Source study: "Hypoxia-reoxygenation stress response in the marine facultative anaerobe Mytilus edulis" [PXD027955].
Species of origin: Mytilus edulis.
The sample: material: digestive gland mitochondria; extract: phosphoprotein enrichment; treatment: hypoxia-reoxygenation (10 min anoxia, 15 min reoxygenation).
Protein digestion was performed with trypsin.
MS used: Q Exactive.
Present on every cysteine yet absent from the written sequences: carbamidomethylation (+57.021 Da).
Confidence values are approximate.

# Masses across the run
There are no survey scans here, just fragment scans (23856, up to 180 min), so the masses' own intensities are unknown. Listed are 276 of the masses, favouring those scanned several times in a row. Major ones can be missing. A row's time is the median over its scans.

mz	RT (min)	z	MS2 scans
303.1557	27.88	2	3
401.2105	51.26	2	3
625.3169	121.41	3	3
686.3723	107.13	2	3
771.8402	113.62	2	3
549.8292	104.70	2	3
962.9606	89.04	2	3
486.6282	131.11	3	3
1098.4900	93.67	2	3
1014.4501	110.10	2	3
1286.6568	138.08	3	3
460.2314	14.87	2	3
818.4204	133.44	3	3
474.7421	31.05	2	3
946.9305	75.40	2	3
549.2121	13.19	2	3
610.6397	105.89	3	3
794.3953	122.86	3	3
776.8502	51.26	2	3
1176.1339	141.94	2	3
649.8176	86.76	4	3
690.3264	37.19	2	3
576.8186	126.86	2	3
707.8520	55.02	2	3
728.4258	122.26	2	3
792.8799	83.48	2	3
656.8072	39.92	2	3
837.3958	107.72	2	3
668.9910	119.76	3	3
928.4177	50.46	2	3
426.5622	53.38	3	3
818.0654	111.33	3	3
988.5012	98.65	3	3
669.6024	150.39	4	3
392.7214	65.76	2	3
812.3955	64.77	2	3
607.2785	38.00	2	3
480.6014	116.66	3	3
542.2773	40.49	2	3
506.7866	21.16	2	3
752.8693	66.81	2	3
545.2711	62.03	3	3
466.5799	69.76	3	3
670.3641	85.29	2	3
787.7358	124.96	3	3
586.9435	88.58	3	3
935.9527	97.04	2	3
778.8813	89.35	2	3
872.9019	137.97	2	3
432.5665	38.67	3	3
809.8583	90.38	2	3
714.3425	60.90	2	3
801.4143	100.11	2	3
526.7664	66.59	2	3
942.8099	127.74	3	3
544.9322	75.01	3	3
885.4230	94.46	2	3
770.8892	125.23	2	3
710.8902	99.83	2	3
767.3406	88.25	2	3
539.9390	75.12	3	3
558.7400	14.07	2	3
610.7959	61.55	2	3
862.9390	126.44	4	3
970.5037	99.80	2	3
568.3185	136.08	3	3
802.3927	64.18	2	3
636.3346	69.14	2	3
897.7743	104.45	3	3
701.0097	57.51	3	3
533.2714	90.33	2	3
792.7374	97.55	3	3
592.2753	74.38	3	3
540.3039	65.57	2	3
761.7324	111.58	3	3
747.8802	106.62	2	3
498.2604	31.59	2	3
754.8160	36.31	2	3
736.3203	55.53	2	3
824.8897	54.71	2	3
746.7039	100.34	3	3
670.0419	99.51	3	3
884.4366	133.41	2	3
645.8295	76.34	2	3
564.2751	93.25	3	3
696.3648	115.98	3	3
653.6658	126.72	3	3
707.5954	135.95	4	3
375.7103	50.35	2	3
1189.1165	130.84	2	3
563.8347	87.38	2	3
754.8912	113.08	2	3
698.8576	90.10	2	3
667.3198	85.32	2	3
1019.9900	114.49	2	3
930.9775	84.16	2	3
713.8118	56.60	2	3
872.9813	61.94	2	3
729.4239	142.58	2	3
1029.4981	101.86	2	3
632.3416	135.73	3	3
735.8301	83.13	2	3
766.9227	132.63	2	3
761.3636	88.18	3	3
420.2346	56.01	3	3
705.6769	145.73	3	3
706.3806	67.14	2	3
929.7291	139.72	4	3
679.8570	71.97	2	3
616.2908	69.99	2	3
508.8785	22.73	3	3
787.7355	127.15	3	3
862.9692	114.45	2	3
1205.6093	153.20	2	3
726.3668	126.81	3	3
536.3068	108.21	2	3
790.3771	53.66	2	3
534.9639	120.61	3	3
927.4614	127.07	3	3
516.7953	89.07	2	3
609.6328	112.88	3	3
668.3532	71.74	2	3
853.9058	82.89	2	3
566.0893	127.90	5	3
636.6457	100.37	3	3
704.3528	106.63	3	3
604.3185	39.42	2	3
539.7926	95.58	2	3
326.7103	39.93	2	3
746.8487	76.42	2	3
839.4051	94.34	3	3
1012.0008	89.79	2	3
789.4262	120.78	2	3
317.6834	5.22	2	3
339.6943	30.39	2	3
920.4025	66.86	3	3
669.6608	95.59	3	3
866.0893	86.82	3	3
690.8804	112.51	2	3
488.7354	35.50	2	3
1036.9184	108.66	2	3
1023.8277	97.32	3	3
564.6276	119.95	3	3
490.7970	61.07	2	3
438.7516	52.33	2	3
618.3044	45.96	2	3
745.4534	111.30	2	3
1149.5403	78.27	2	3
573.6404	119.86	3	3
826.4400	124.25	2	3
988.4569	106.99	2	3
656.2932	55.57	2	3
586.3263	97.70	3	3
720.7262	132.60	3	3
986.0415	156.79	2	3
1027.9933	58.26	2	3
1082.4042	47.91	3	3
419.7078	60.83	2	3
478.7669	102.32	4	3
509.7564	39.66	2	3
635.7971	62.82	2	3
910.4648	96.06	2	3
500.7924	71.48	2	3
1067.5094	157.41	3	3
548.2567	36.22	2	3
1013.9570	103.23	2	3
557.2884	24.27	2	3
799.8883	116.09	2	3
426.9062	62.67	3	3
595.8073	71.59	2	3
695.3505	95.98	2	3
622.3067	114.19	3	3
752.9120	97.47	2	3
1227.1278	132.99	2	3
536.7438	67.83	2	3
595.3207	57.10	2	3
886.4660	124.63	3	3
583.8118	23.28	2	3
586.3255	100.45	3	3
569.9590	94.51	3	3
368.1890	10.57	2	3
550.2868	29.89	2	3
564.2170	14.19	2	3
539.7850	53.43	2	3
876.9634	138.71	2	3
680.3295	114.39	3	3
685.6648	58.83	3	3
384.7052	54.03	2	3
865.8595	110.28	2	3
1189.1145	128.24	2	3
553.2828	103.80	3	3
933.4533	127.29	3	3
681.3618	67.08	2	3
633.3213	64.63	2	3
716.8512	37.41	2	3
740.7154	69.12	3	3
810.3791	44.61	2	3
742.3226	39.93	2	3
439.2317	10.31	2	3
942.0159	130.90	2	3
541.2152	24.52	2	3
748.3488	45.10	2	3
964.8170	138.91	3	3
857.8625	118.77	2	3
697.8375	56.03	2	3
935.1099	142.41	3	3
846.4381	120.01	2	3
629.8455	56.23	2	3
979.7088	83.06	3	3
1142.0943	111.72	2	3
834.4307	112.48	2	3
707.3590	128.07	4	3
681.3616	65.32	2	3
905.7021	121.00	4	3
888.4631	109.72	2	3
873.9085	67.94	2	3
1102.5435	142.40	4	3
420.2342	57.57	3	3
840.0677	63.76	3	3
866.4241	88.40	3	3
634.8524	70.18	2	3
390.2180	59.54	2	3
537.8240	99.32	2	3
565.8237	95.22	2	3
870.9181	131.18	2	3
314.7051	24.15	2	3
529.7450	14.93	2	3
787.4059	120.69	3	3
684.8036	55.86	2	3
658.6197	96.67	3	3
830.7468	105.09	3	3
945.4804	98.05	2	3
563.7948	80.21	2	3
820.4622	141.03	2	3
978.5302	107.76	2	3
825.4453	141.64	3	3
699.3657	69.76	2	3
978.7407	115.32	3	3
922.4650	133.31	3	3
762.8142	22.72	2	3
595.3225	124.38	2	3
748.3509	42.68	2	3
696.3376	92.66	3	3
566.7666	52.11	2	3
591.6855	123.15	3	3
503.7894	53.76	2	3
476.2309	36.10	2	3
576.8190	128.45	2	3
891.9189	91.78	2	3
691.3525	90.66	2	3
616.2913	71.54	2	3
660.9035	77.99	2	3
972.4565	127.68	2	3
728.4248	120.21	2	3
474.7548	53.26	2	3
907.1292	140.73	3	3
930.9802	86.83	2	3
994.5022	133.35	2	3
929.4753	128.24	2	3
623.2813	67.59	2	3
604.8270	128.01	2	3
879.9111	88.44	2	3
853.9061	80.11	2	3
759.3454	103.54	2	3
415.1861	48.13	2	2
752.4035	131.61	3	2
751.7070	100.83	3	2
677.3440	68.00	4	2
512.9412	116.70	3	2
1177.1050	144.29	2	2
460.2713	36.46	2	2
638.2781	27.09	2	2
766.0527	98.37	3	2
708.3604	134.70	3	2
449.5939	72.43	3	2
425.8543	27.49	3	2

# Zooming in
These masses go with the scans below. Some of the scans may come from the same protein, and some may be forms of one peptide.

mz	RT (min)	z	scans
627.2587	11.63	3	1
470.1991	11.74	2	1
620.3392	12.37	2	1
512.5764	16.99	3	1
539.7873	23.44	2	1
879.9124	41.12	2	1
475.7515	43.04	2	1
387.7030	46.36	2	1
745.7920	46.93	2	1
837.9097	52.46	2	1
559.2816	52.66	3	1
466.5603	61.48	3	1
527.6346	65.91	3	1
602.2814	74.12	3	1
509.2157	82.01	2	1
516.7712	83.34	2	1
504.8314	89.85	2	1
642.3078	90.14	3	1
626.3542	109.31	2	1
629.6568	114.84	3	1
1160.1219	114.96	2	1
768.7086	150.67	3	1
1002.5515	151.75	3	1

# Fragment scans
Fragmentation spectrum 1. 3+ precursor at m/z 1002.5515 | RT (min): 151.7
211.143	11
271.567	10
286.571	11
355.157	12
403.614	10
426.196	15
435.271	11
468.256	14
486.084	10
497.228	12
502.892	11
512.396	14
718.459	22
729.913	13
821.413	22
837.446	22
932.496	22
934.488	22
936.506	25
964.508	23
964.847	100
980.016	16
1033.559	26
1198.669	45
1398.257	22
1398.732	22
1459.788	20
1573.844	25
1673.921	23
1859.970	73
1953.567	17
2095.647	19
Assignment: IPPGAEAANILVGEVDFLTNHQIVAFIR via the M+1 peak (0.85); another sequence or form (0.15)
From: Uncharacterized protein (MEDL_56150, A0A8S3UP95)
What each peak is: 435.27 [y3], 718.46 [y6], 1198.67 [y10], 729.91 [y12++], 1573.84 [y13], 211.14 [b2], 821.41 [b9], 934.49 [b10], 426.20 [internal PGAEA]

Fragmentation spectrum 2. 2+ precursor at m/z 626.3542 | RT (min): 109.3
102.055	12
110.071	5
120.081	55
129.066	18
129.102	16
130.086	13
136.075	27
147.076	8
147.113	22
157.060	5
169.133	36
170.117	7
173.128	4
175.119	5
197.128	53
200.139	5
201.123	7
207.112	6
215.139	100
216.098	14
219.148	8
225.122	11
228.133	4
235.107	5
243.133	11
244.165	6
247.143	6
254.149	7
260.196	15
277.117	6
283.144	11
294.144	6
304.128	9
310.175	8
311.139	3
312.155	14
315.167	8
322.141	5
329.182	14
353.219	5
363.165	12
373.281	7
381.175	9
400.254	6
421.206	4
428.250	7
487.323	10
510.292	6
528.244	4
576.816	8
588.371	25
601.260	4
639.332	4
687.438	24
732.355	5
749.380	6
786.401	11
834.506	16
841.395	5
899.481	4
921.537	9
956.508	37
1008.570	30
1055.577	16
Assignment: VPVGLFESLYK (0.99)
From: Uncharacterized protein (MEDL_67275, A0A8S3VLE6)
What each peak is: 147.11 [y1], 310.18 [y2], 510.29 [y4], 639.33 [y5], 786.40 [y6], 899.48 [y7], 956.51 [y8], 1055.58 [y9], 576.82 [y10++], 197.13 [b2], 353.22 [b4], 129.10 [y1-H2O], 130.09 [y1-NH3], 169.13 [a2], 254.15 [internal PVG], 102.06 [imm(E)], 120.08 [imm(F)], 136.08 [imm(Y)]
Apparently also in the isolation window: EISSFVTNIIK, 2+, precursor 625.85. Ions: 243.13 [b2], 260.20 [y2], 373.28 [y3], 487.32 [y4], 588.37 [y5], 687.44 [y6], 834.51 [y7], 921.54 [y8], 1008.57 [y9]

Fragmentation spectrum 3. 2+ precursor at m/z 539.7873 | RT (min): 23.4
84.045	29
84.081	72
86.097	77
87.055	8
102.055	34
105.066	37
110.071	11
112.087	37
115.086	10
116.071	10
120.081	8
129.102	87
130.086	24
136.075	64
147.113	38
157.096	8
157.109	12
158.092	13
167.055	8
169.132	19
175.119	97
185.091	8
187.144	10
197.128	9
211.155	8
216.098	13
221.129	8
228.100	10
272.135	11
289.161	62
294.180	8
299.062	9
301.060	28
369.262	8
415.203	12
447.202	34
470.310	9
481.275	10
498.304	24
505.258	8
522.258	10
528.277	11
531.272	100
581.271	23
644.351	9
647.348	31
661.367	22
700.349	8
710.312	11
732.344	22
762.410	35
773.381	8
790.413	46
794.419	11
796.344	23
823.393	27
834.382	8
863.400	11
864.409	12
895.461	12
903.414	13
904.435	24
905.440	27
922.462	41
Assignment: RVIEYENR (0.99)
From: MICU1 (MEDL_21600, A0A8S3RKA6)
What each peak is: 175.12 [y1], 289.16 [y2], 581.27 [y4], 710.31 [y5], 823.39 [y6], 922.46 [y7], 369.26 [b3], 498.30 [b4], 661.37 [b5], 790.41 [b6], 157.11 [y1-H2O], 158.09 [y1-NH3], 272.14 [y2-NH3], 905.44 [y7-NH3], 481.28 [b4-NH3], 773.38 [b6-NH3], 470.31 [a4], 762.41 [a6], 531.27 [parent-NH3++], 84.05 [imm(E-H2O)], 86.10 [imm(L/I)], 87.06 [imm(N)], 102.06 [imm(E)], 112.09 [imm(R-NH3)], 136.08 [imm(Y)]

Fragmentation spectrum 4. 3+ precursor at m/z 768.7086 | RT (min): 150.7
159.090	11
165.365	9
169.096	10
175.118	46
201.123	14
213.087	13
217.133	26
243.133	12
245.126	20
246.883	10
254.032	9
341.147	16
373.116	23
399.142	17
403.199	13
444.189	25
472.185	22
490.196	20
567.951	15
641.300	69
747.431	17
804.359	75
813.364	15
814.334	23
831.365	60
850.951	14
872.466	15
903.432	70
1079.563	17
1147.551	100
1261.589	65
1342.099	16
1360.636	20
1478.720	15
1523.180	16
Assignment: EM[+15.9949]NVINNIVNPFVYGFFDR (0.90)
From: CCKAR (MEDL_63944, A0A8S3VFB1)
What each peak is: 175.12 [y1], 641.30 [y5], 804.36 [y6], 903.43 [y7], 1147.55 [y9], 1261.59 [y10], 490.20 [b4], 831.37 [b7], 213.09 [b2-CH4SO], 373.12 [b3-H2O], 472.19 [b4-H2O], 813.36 [b7-H2O], 814.33 [b7-NH3], 217.13 [internal PF-CO], 245.13 [internal PF]

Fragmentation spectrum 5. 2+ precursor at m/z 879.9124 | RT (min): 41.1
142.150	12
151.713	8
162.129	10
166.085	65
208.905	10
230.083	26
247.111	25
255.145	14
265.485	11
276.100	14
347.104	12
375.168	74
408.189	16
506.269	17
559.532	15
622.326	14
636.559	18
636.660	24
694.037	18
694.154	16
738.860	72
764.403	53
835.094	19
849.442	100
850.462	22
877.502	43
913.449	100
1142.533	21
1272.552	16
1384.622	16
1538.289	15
Assignment: VM[+15.9949]QLEGGDPGHTIM[+15.9949]NK (0.90)
From: UspA domain-containing protein (MEDL_60916, A0A8S3UYX3)
What each peak is: 408.19 [y3], 622.33 [y5], 913.45 [y8], 1142.53 [y11], 247.11 [b2], 375.17 [b3], 506.27 [internal PGHTI]

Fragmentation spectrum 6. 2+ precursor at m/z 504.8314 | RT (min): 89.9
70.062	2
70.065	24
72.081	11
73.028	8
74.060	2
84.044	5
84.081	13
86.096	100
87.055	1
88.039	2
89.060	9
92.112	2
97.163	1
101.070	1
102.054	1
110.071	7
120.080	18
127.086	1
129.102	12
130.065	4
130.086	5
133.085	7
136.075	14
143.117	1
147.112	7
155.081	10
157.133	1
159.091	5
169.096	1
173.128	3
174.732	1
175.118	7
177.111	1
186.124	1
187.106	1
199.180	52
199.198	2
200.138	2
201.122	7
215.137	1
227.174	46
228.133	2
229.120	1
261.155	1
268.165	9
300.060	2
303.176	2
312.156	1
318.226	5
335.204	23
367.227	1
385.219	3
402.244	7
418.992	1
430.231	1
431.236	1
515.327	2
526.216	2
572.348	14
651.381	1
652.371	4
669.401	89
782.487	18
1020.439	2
Assignment: IIIPGIVGAR (0.99)
From: Sulfite oxidase (MEDL_32307, A0A8S3SE39)
What each peak is: 175.12 [y1], 303.18 [y3], 402.24 [y4], 515.33 [y5], 572.35 [y6], 669.40 [y7], 335.20 [y7++], 782.49 [y8], 227.17 [b2], 385.22 [y4-NH3], 652.37 [y7-NH3], 199.18 [a2], 127.09 [internal PG-CO], 155.08 [internal PG], 228.13 [internal VGA], 268.17 [internal IPG], 70.07 [imm(P)], 72.08 [imm(V)], 86.10 [imm(L/I)]

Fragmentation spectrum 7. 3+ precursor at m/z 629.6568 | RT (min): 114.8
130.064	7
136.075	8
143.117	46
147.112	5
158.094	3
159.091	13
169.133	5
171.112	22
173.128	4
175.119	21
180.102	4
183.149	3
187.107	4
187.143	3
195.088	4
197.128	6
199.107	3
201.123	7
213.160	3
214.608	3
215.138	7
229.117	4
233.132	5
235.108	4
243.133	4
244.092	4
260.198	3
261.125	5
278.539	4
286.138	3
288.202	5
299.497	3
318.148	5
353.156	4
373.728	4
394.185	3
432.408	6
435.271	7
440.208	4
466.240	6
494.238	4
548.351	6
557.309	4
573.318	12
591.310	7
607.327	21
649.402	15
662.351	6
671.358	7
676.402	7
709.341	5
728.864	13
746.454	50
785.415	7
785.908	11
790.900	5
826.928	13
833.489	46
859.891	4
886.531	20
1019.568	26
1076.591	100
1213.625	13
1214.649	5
Assignment: GLM[+15.9949]LDGAHGWSPTLFIR (0.99)
From: Glycerol-3-phosphate dehydrogenase (MEDL_36895, A0A8S3SQH3)
What each peak is: 175.12 [y1], 288.20 [y2], 435.27 [y3], 548.35 [y4], 649.40 [y5], 746.45 [y6], 373.73 [y6++], 833.49 [y7], 1019.57 [y8], 1076.59 [y9], 607.33 [y10++], 671.36 [y12++], 728.86 [y13++], 785.42 [y14++], 171.11 [b2], 318.15 [b3], 158.09 [y1-NH3], 662.35 [y12-H2O++], 143.12 [a2], 187.14 [internal TL-CO], 195.09 [internal HG], 197.13 [internal TL-H2O], 199.11 [internal PT], 201.12 [internal LD-CO], 215.14 [internal TL], 229.12 [internal LD], 233.13 [internal LM[+15.9949]-CO], 244.09 [internal DGA], 261.13 [internal LM[+15.9949]], 286.14 [internal LDG], 159.09 [imm(W)]

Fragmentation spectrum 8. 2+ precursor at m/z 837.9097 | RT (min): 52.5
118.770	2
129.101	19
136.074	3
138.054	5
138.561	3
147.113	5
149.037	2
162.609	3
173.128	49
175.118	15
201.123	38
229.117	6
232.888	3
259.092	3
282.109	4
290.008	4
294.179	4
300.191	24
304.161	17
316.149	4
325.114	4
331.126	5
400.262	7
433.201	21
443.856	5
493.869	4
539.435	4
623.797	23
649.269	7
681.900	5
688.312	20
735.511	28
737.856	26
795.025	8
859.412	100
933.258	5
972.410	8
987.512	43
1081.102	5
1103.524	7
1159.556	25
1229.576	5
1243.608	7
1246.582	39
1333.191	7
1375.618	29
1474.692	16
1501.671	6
Assignment: SIVESGDKPLTDEER (0.99)
From: YWHAB_Q_Z (MEDL_42396, A0A8S3TET0)
What each peak is: 175.12 [y1], 304.16 [y2], 433.20 [y3], 649.27 [y5], 859.41 [y7], 987.51 [y8], 1159.56 [y10], 1246.58 [y11], 623.80 [y11++], 1375.62 [y12], 1474.69 [y13], 737.86 [y13++], 201.12 [b2], 300.19 [b3], 688.31 [b7], 1229.58 [y11-NH3], 173.13 [a2], 229.12 [internal VE], 259.09 [internal EE], 316.15 [internal VES]

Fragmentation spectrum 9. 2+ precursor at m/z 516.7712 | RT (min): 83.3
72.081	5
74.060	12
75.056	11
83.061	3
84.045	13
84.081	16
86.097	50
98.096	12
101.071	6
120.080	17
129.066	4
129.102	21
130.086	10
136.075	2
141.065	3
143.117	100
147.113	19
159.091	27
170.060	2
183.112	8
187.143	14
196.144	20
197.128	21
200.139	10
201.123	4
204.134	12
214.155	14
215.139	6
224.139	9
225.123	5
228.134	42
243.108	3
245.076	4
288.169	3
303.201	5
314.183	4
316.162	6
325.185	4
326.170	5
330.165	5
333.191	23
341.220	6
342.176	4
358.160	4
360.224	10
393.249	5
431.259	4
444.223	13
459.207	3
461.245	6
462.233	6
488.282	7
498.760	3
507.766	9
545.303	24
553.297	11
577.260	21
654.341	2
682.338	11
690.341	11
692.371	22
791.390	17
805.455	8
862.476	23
Assignment: QLTLDEWK (0.99)
From: SERBP1 (MEDL_24695, A0A8S3RNN3)
What each peak is: 147.11 [y1], 333.19 [y2], 462.23 [y3], 577.26 [y4], 690.34 [y5], 791.39 [y6], 129.10 [y1-H2O], 130.09 [y1-NH3], 316.16 [y2-NH3], 444.22 [y3-H2O], 224.14 [b2-H2O], 225.12 [b2-NH3], 325.19 [b3-H2O], 326.17 [b3-NH3], 553.30 [b5-H2O], 682.34 [b6-H2O], 101.07 [a1], 214.16 [a2], 507.77 [parent-H2O++], 330.17 [internal TLD], 358.16 [internal LDE], 459.21 [internal TLDE], 74.06 [imm(T)], 84.05 [imm(E-H2O)], 84.08 [imm(K-NH3)], 86.10 [imm(L/I)], 159.09 [imm(W)]

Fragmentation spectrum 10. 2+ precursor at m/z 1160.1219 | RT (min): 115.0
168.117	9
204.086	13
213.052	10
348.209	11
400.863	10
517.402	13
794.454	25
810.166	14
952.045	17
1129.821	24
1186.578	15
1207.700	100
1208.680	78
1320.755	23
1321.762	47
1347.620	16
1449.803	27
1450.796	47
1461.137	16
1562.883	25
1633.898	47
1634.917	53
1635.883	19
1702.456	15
Assignment: SDGPTNIAIELPTSKPFYLVR via the M+1 peak (0.85); another sequence or form (0.15)
From: a variant or close relative of Apextrin C-terminal domain-containing protein (MEDL_66263, A0A8S3VEZ4)
What each peak is: 794.45 [y6], 1320.76 [y11], 1449.80 [y12], 1562.88 [y13], 1321.76 [y11 isotope], 1450.80 [y12 isotope]

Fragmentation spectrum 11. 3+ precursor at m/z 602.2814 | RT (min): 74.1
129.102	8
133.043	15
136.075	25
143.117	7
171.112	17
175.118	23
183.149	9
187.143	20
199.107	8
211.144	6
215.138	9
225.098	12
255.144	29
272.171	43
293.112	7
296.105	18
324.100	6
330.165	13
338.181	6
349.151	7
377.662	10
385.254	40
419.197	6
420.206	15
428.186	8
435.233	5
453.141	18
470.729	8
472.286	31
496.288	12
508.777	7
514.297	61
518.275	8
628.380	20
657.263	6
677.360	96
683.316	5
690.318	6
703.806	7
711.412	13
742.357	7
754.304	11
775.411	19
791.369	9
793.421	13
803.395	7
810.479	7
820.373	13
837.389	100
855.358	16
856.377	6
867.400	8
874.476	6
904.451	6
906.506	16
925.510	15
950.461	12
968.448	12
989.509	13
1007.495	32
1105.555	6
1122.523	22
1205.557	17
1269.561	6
Assignment: TPLSHM[+15.9949]N[+0.9840]GICYEIPR (0.99)
From: Uncharacterized protein (MEDL_60557, A0A8S3USZ6)
What each peak is: 175.12 [y1], 272.17 [y2], 385.25 [y3], 514.30 [y4], 677.36 [y5], 837.39 [y6], 419.20 [y6++], 1007.50 [y8], 1122.52 [y9], 1269.56 [y10], 703.81 [y11++], 199.11 [b2], 683.32 [b6], 855.36 [b8], 428.19 [b8++], 968.45 [b9], 255.14 [y2-NH3], 496.29 [y4-H2O], 1205.56 [y10-CH4SO], 518.28 [b5-H2O], 791.37 [b8-CH4SO], 904.45 [b9-CH4SO], 171.11 [a2], 183.15 [internal PL-CO], 211.14 [internal PL], 225.10 [internal SH], 293.11 [internal YE], 296.11 [internal CY-CO], 324.10 [internal CY], 338.18 [internal LSH], 435.23 [internal PLSH], 453.14 [internal CYE], 133.04 [imm(C(cam))], 136.08 [imm(Y)]

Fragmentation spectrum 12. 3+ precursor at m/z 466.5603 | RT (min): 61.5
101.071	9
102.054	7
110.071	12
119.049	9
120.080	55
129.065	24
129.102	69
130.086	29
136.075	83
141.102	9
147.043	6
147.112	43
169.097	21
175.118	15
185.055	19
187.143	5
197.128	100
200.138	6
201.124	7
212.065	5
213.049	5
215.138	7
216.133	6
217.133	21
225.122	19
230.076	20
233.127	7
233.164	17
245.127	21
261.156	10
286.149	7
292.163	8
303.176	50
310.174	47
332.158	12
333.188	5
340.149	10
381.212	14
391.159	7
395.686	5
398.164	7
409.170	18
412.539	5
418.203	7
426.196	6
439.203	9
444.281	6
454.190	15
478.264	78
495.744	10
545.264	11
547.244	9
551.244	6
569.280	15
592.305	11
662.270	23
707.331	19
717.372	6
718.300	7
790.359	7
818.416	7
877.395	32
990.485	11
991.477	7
Assignment: YPFLSKDEDQR (0.99)
From: Uncharacterized protein (MEDL_60557, A0A8S3USZ6)
What each peak is: 175.12 [y1], 303.18 [y2], 418.20 [y3], 547.24 [y4], 662.27 [y5], 790.36 [y6], 395.69 [y6++], 877.40 [y7], 439.20 [y7++], 990.49 [y8], 495.74 [y8++], 569.28 [y9++], 286.15 [y2-NH3], 233.13 [a2], 101.07 [imm(Q)], 102.05 [imm(E)], 120.08 [imm(F)], 136.08 [imm(Y)]

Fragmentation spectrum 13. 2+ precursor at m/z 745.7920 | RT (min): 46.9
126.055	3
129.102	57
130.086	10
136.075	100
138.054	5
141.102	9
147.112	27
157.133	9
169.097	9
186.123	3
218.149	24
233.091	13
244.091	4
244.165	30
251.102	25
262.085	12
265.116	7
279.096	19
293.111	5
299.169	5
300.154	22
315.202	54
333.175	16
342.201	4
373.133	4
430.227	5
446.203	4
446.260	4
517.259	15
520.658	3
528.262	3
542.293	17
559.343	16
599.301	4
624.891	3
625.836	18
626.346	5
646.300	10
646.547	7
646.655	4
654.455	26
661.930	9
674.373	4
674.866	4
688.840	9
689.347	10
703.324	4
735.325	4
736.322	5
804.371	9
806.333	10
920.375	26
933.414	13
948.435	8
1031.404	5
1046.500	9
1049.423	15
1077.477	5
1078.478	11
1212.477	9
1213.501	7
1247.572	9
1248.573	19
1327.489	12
Assignment: YDYENCESDPAK (0.99)
From: phosphoglucomutase (alpha-D-glucose-1,6-bisphosphate-dependent) (MEDL_30692, A0A8S3S8I1)
What each peak is: 147.11 [y1], 218.15 [y2], 315.20 [y3], 430.23 [y4], 517.26 [y5], 646.30 [y6], 806.33 [y7], 920.38 [y8], 1049.42 [y9], 1212.48 [y10], 1327.49 [y11], 279.10 [b2], 129.10 [y1-H2O], 130.09 [y1-NH3], 1031.40 [y9-H2O], 251.10 [a2], 141.10 [internal PA-CO], 169.10 [internal PA], 244.09 [internal EN], 265.12 [internal YE-CO], 293.11 [internal YE], 136.08 [imm(Y)]
Apparently also in the isolation window: AINM[+15.9949]LETGETGDPK, 2+, precursor 746.36. Ions: 244.17 [y2], 299.17 [b3], 446.20 [b4], 703.32 [y7], 804.37 [y8], 933.41 [y9], 1046.50 [y10]

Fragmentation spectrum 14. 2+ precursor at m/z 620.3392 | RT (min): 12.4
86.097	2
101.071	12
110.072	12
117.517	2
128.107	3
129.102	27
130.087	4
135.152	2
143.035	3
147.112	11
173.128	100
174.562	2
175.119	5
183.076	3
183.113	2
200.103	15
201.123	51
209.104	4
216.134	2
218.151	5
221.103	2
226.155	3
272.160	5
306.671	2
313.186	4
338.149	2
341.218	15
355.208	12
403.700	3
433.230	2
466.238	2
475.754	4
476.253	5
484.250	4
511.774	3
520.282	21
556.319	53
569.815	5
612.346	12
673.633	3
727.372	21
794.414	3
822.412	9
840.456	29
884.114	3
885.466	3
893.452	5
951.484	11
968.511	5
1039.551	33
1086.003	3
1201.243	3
Assignment: TVAQLDKEHAK (0.99)
From: MTSS1 (MEDL_6656, A0A8S3Q9U2)
What each peak is: 147.11 [y1], 218.15 [y2], 355.21 [y3], 484.25 [y4], 612.35 [y5], 727.37 [y6], 840.46 [y7], 968.51 [y8], 1039.55 [y9], 520.28 [y9++], 569.82 [y10++], 201.12 [b2], 272.16 [b3], 885.47 [b8], 129.10 [y1-H2O], 130.09 [y1-NH3], 466.24 [y4-H2O], 951.48 [y8-NH3], 475.75 [y8-H2O++], 183.11 [b2-H2O], 173.13 [a2], 200.10 [internal AQ], 209.10 [internal HA], 313.19 [internal AQL], 86.10 [imm(L/I)], 101.07 [imm(Q)], 110.07 [imm(H)]

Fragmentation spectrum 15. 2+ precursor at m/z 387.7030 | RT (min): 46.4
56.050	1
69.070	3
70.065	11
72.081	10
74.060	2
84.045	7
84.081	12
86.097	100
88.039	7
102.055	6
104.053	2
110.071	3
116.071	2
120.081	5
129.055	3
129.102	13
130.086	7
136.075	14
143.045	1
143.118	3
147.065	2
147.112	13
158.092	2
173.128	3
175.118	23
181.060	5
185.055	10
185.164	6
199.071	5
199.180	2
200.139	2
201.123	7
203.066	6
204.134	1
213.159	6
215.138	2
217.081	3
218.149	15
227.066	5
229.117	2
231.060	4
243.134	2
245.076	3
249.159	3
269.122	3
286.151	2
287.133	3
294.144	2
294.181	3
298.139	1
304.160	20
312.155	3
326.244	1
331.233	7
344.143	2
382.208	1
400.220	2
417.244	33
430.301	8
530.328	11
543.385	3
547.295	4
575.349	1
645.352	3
Assignment: EDIGNVK (0.65); another sequence or form (0.35)
From: Uncharacterized protein (MEDL_33051, A0A8S3SG25), if the peptide is right
What each peak is: 147.11 [y1], 417.24 [y4], 530.33 [y5], 645.35 [y6], 245.08 [b2], 129.10 [y1-H2O], 130.09 [y1-NH3], 400.22 [y4-NH3], 227.07 [b2-H2O], 102.06 [a1], 217.08 [a2], 201.12 [internal DI-CO], 229.12 [internal DI], 72.08 [imm(V)], 84.05 [imm(E-H2O)], 84.08 [imm(K-NH3)], 86.10 [imm(L/I)], 88.04 [imm(D)]

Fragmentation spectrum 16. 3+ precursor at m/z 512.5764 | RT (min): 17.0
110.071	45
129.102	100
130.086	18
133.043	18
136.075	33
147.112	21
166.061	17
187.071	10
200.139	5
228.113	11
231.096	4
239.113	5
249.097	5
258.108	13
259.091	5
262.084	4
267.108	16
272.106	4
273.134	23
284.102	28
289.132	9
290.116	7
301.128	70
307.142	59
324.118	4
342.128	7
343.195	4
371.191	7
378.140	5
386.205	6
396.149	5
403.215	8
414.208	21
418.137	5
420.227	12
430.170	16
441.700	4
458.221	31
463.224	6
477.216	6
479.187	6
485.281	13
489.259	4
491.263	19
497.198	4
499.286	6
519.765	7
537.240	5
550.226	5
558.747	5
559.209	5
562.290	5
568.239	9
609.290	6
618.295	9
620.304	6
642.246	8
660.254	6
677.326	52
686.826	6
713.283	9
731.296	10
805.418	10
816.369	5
Assignment: YHEETAKGEAICK (0.99)
From: UspA domain-containing protein (MEDL_60916, A0A8S3UYX3)
What each peak is: 147.11 [y1], 307.14 [y2], 420.23 [y3], 491.26 [y4], 620.30 [y5], 677.33 [y6], 805.42 [y7], 403.22 [y7++], 489.26 [y9++], 618.30 [y11++], 686.83 [y12++], 458.22 [y12+++], 301.13 [b2], 430.17 [b3], 559.21 [b4], 660.25 [b5], 731.30 [b6], 558.75 [b10++], 129.10 [y1-H2O], 130.09 [y1-NH3], 289.13 [y2-H2O], 290.12 [y2-NH3], 609.29 [y11-H2O++], 642.25 [b5-H2O], 713.28 [b6-H2O], 273.13 [a2], 187.07 [internal GE], 200.14 [internal AK], 231.10 [internal ET], 239.11 [internal HE-CO], 249.10 [internal HE-H2O], 258.11 [internal GEA], 259.09 [internal EE], 267.11 [internal HE], 371.19 [internal GEAI], 378.14 [internal HEE-H2O], 386.21 [internal AKGE], 396.15 [internal HEE], 497.20 [internal HEET], 110.07 [imm(H)], 133.04 [imm(C(cam))], 136.08 [imm(Y)]

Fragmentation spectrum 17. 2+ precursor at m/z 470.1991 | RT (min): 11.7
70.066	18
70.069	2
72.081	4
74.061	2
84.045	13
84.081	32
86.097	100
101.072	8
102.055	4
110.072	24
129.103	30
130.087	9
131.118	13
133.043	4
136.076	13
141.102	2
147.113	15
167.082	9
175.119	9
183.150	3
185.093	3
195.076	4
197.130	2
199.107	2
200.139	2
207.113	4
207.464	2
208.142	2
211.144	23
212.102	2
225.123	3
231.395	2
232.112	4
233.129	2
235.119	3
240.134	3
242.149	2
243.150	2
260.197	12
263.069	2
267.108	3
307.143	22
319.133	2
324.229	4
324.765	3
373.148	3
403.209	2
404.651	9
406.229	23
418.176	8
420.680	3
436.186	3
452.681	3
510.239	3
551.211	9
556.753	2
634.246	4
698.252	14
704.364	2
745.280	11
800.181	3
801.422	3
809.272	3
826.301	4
Assignment: IQM[+15.9949]DECK (0.99)
From: Reverse transcriptase domain-containing protein (MEDL_21687, A0A8S3RHC7)
What each peak is: 147.11 [y1], 307.14 [y2], 436.19 [y3], 551.21 [y4], 698.25 [y5], 826.30 [y6], 242.15 [b2], 129.10 [y1-H2O], 130.09 [y1-NH3], 418.18 [y3-H2O], 267.11 [y4-H2O++], 634.25 [y5-CH4SO], 809.27 [y6-NH3], 404.65 [y6-H2O++], 225.12 [b2-NH3], 84.05 [imm(E-H2O)], 84.08 [imm(K-NH3)], 86.10 [imm(L/I)], 101.07 [imm(Q)], 102.06 [imm(E)], 133.04 [imm(C(cam))]

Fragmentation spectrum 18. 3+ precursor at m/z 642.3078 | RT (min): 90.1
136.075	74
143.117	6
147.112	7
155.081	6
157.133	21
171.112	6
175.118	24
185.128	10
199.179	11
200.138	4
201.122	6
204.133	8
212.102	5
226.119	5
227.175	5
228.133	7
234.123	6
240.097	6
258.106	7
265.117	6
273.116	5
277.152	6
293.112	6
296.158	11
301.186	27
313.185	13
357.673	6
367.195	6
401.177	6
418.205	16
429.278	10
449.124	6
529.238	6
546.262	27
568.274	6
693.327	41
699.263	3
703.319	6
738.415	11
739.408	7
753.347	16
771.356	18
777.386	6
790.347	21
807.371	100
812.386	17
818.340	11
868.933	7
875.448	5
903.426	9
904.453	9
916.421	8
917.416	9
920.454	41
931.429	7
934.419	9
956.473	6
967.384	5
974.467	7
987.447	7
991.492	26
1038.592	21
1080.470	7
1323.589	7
Assignment: QALADSAGGYAINFQQDR (0.99)
From: Galectin (MEDL_20561, A0A8S3RA59)
What each peak is: 175.12 [y1], 418.21 [y3], 546.26 [y4], 693.33 [y5], 807.37 [y6], 920.45 [y7], 991.49 [y8], 313.19 [b3], 771.36 [b9], 934.42 [b10], 273.12 [y2-NH3], 401.18 [y3-NH3], 529.24 [y4-NH3], 265.12 [y4-NH3++], 790.35 [y6-NH3], 903.43 [y7-NH3], 974.47 [y8-NH3], 296.16 [b3-NH3], 367.20 [b4-NH3], 568.27 [b6-H2O], 753.35 [b9-H2O], 916.42 [b10-H2O], 987.45 [b11-H2O], 157.13 [internal AL-CO], 185.13 [internal AL], 200.14 [internal IN-CO], 228.13 [internal IN], 136.08 [imm(Y)]

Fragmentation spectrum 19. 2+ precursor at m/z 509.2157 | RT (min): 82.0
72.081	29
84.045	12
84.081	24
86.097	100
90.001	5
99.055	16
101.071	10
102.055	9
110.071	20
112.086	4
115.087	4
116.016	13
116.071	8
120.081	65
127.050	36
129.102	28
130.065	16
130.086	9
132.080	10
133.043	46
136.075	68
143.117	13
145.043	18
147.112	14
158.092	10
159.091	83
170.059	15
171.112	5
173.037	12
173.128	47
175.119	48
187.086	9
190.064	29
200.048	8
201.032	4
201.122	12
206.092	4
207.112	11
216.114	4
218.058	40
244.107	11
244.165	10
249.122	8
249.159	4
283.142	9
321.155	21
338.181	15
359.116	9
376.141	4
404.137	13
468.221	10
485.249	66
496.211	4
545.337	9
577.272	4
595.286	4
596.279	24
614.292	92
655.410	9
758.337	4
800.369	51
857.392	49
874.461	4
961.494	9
Assignment: CGWEFYR (0.99)
From: NADH dehydrogenase [ubiquinone] 1 alpha subcomplex subunit 8 (MEDL_1423, A0A8S3PQ71)
What each peak is: 175.12 [y1], 338.18 [y2], 485.25 [y3], 614.29 [y4], 800.37 [y5], 857.39 [y6], 218.06 [b2], 404.14 [b3], 158.09 [y1-NH3], 321.16 [y2-NH3], 468.22 [y3-NH3], 596.28 [y4-H2O], 200.05 [b2-H2O], 133.04 [a1], 190.06 [a2], 376.14 [a3], 216.11 [internal GW-CO], 244.11 [internal GW], 84.05 [imm(E-H2O)], 102.06 [imm(E)], 112.09 [imm(R-NH3)], 120.08 [imm(F)], 136.08 [imm(Y)], 159.09 [imm(W)]

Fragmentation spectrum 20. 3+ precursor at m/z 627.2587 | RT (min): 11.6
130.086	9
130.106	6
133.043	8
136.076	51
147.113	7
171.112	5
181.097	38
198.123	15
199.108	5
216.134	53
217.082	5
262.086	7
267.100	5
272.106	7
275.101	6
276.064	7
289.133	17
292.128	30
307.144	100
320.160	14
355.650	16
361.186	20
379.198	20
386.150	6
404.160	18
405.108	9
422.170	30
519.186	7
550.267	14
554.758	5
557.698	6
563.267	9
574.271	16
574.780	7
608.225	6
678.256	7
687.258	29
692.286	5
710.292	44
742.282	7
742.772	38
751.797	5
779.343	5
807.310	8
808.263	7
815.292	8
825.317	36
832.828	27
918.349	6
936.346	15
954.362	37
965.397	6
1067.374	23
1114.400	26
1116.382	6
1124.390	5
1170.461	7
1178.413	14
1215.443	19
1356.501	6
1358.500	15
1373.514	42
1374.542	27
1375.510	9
Assignment: SKYQGTTCEDCKDCK (0.99)
From: Integrin beta (MEDL_31257, A0A8S3S6M3)
What each peak is: 147.11 [y1], 307.14 [y2], 422.17 [y3], 550.27 [y4], 710.29 [y5], 355.65 [y5++], 825.32 [y6], 954.36 [y7], 1114.40 [y8], 557.70 [y8++], 1215.44 [y9], 608.23 [y9++], 1373.51 [y11], 687.26 [y11++], 832.83 [y13++], 216.13 [b2], 379.20 [b3], 1170.46 [b10], 130.09 [y1-NH3], 289.13 [y2-H2O], 404.16 [y3-H2O], 692.29 [y5-H2O], 807.31 [y6-H2O], 936.35 [y7-H2O], 1356.50 [y11-NH3], 678.26 [y11-H2O++], 742.28 [y12-H2O++], 742.77 [y12-NH3++], 198.12 [b2-H2O], 199.11 [b2-NH3], 361.19 [b3-H2O], 181.10 [b3-H2O++], 262.09 [internal TC], 276.06 [internal DC], 292.13 [internal YQ], 405.11 [internal CED], 519.19 [internal DCKD], 133.04 [imm(C(cam))], 136.08 [imm(Y)]

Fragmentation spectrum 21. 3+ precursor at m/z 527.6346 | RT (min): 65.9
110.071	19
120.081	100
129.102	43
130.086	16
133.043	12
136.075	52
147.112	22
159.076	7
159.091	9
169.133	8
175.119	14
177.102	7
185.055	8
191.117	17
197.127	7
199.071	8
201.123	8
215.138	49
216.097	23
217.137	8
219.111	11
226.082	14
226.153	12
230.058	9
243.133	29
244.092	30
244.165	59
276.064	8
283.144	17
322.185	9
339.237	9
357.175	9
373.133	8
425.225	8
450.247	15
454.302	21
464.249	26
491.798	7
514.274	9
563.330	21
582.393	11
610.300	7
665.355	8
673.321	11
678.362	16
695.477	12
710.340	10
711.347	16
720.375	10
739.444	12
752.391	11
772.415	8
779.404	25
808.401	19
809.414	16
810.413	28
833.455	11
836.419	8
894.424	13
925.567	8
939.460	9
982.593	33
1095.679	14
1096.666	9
Assignment: IENELGTEIKPIPK (0.99)
From: RNA helicase (MEDL_554, A0A8S3PNU5)
What each peak is: 147.11 [y1], 244.17 [y2], 454.30 [y4], 582.39 [y5], 695.48 [y6], 925.57 [y8], 982.59 [y9], 491.80 [y9++], 1095.68 [y10], 243.13 [b2], 357.18 [b3], 129.10 [y1-H2O], 130.09 [y1-NH3], 226.15 [y2-H2O], 339.24 [y3-H2O], 215.14 [a2], 373.13 [internal ENE]

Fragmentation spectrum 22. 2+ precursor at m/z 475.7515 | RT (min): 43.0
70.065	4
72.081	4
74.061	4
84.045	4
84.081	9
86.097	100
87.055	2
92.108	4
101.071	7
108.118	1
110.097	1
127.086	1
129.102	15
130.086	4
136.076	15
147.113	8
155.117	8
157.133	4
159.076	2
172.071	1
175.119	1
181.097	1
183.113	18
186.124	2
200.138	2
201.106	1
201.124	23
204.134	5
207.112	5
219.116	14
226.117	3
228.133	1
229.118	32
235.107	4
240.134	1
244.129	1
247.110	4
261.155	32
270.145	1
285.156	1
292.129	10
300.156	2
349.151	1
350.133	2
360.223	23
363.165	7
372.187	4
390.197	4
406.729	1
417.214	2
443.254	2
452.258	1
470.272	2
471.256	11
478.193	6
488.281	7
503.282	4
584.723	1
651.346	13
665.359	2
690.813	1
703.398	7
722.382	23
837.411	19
Assignment: LDAYQVGGK (0.99)
From: UspA domain-containing protein (MEDL_60916, A0A8S3UYX3)
What each peak is: 147.11 [y1], 204.13 [y2], 261.16 [y3], 360.22 [y4], 488.28 [y5], 651.35 [y6], 722.38 [y7], 837.41 [y8], 229.12 [b2], 300.16 [b3], 129.10 [y1-H2O], 130.09 [y1-NH3], 186.12 [y2-H2O], 244.13 [y3-NH3], 471.26 [y5-NH3], 201.12 [a2], 200.14 [internal QV-CO], 207.11 [internal AY-CO], 228.13 [internal QV], 235.11 [internal AY], 285.16 [internal QVG], 292.13 [internal YQ], 350.13 [internal DAY], 363.17 [internal AYQ], 478.19 [internal DAYQ], 72.08 [imm(V)], 84.05 [imm(Q-NH3)], 84.08 [imm(K-NH3)], 86.10 [imm(L/I)], 101.07 [imm(Q)], 136.08 [imm(Y)]

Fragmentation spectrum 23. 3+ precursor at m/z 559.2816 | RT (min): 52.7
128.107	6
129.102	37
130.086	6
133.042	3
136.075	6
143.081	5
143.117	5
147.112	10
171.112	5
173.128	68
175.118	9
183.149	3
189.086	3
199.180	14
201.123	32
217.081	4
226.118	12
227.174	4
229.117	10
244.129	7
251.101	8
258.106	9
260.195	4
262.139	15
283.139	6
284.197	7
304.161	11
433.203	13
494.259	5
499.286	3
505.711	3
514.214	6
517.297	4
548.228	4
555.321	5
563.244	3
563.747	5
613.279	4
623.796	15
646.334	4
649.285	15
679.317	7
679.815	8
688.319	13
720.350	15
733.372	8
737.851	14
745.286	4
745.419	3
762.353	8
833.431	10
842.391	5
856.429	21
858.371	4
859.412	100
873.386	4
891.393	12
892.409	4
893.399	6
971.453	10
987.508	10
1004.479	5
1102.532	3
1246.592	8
Assignment: SIVESGDKPLTDEER via the M+1 peak (0.99)
From: YWHAB_Q_Z (MEDL_42396, A0A8S3TET0)
What each peak is: 175.12 [y1], 304.16 [y2], 433.20 [y3], 548.23 [y4], 762.35 [y6], 859.41 [y7], 987.51 [y8], 494.26 [y8++], 1102.53 [y9], 1246.59 [y11], 623.80 [y11++], 737.85 [y13++], 201.12 [b2], 688.32 [b7], 842.39 [y7-NH3], 679.32 [y12-H2O++], 173.13 [a2], 189.09 [internal ES-CO], 217.08 [internal ES], 229.12 [internal VE], 244.13 [internal DK], 679.82 [y12-H2O++ isotope]

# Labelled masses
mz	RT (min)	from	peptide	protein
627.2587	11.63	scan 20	SKYQGTTCEDCKDCK	Integrin beta (A0A8S3S6M3)
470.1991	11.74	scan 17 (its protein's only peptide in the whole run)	IQM[+15.9949]DECK	Reverse transcriptase domain-containing protein (A0A8S3RHC7) (rests on one peptide)
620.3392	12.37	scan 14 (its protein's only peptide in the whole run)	TVAQLDKEHAK	MTSS1 (A0A8S3Q9U2) (rests on one peptide)
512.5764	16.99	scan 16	YHEETAKGEAICK	UspA domain-containing protein (A0A8S3UYX3)
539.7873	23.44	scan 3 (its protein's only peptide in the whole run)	RVIEYENR	MICU1 (A0A8S3RKA6) (rests on one peptide)
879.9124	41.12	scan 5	VM[+15.9949]QLEGGDPGHTIM[+15.9949]NK	UspA domain-containing protein (A0A8S3UYX3)
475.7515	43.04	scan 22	LDAYQVGGK	UspA domain-containing protein (A0A8S3UYX3)
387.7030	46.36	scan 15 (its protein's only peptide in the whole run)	EDIGNVK (uncertain)	Uncharacterized protein (A0A8S3SG25), if the peptide is right (rests on one peptide)
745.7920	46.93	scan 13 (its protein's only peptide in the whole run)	YDYENCESDPAK	phosphoglucomutase (alpha-D-glucose-1,6-bisphosphate-dependent) (A0A8S3S8I1) (rests on one peptide)
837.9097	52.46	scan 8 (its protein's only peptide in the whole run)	SIVESGDKPLTDEER	YWHAB_Q_Z (A0A8S3TET0) (rests on one peptide)
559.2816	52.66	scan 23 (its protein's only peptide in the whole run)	SIVESGDKPLTDEER via the M+1 peak	YWHAB_Q_Z (A0A8S3TET0) (rests on one peptide)
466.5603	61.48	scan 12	YPFLSKDEDQR	Uncharacterized protein (A0A8S3USZ6)
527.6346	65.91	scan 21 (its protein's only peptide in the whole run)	IENELGTEIKPIPK	RNA helicase (A0A8S3PNU5) (rests on one peptide)
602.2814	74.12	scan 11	TPLSHM[+15.9949]N[+0.9840]GICYEIPR	Uncharacterized protein (A0A8S3USZ6)
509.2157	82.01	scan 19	CGWEFYR	NADH dehydrogenase [ubiquinone] 1 alpha subcomplex subunit 8 (A0A8S3PQ71)
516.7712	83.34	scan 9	QLTLDEWK	SERBP1 (A0A8S3RNN3)
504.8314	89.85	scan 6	IIIPGIVGAR	Sulfite oxidase (A0A8S3SE39)
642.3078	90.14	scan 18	QALADSAGGYAINFQQDR	Galectin (A0A8S3RA59)
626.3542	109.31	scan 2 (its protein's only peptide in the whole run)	VPVGLFESLYK	Uncharacterized protein (A0A8S3VLE6) (rests on one peptide)
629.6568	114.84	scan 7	GLM[+15.9949]LDGAHGWSPTLFIR	Glycerol-3-phosphate dehydrogenase (A0A8S3SQH3)
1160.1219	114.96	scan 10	SDGPTNIAIELPTSKPFYLVR via the M+1 peak	a variant or close relative of Apextrin C-terminal domain-containing protein (A0A8S3VEZ4)
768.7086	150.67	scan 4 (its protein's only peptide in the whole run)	EM[+15.9949]NVINNIVNPFVYGFFDR	CCKAR (A0A8S3VFB1) (rests on one peptide)
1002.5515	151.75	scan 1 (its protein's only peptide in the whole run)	IPPGAEAANILVGEVDFLTNHQIVAFIR via the M+1 peak	Uncharacterized protein (A0A8S3UP95) (rests on one peptide)

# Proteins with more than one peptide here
- Scans 5, 16 and 22: 3 peptides of UspA domain-containing protein (MEDL_60916, A0A8S3UYX3). These scans cover residues 70-82 and 88-112 of its 156 residues.
- Scans 11 and 12: 2 peptides of Uncharacterized protein (MEDL_60557, A0A8S3USZ6). These scans cover residues 60-74 and 84-94 of its 657 residues.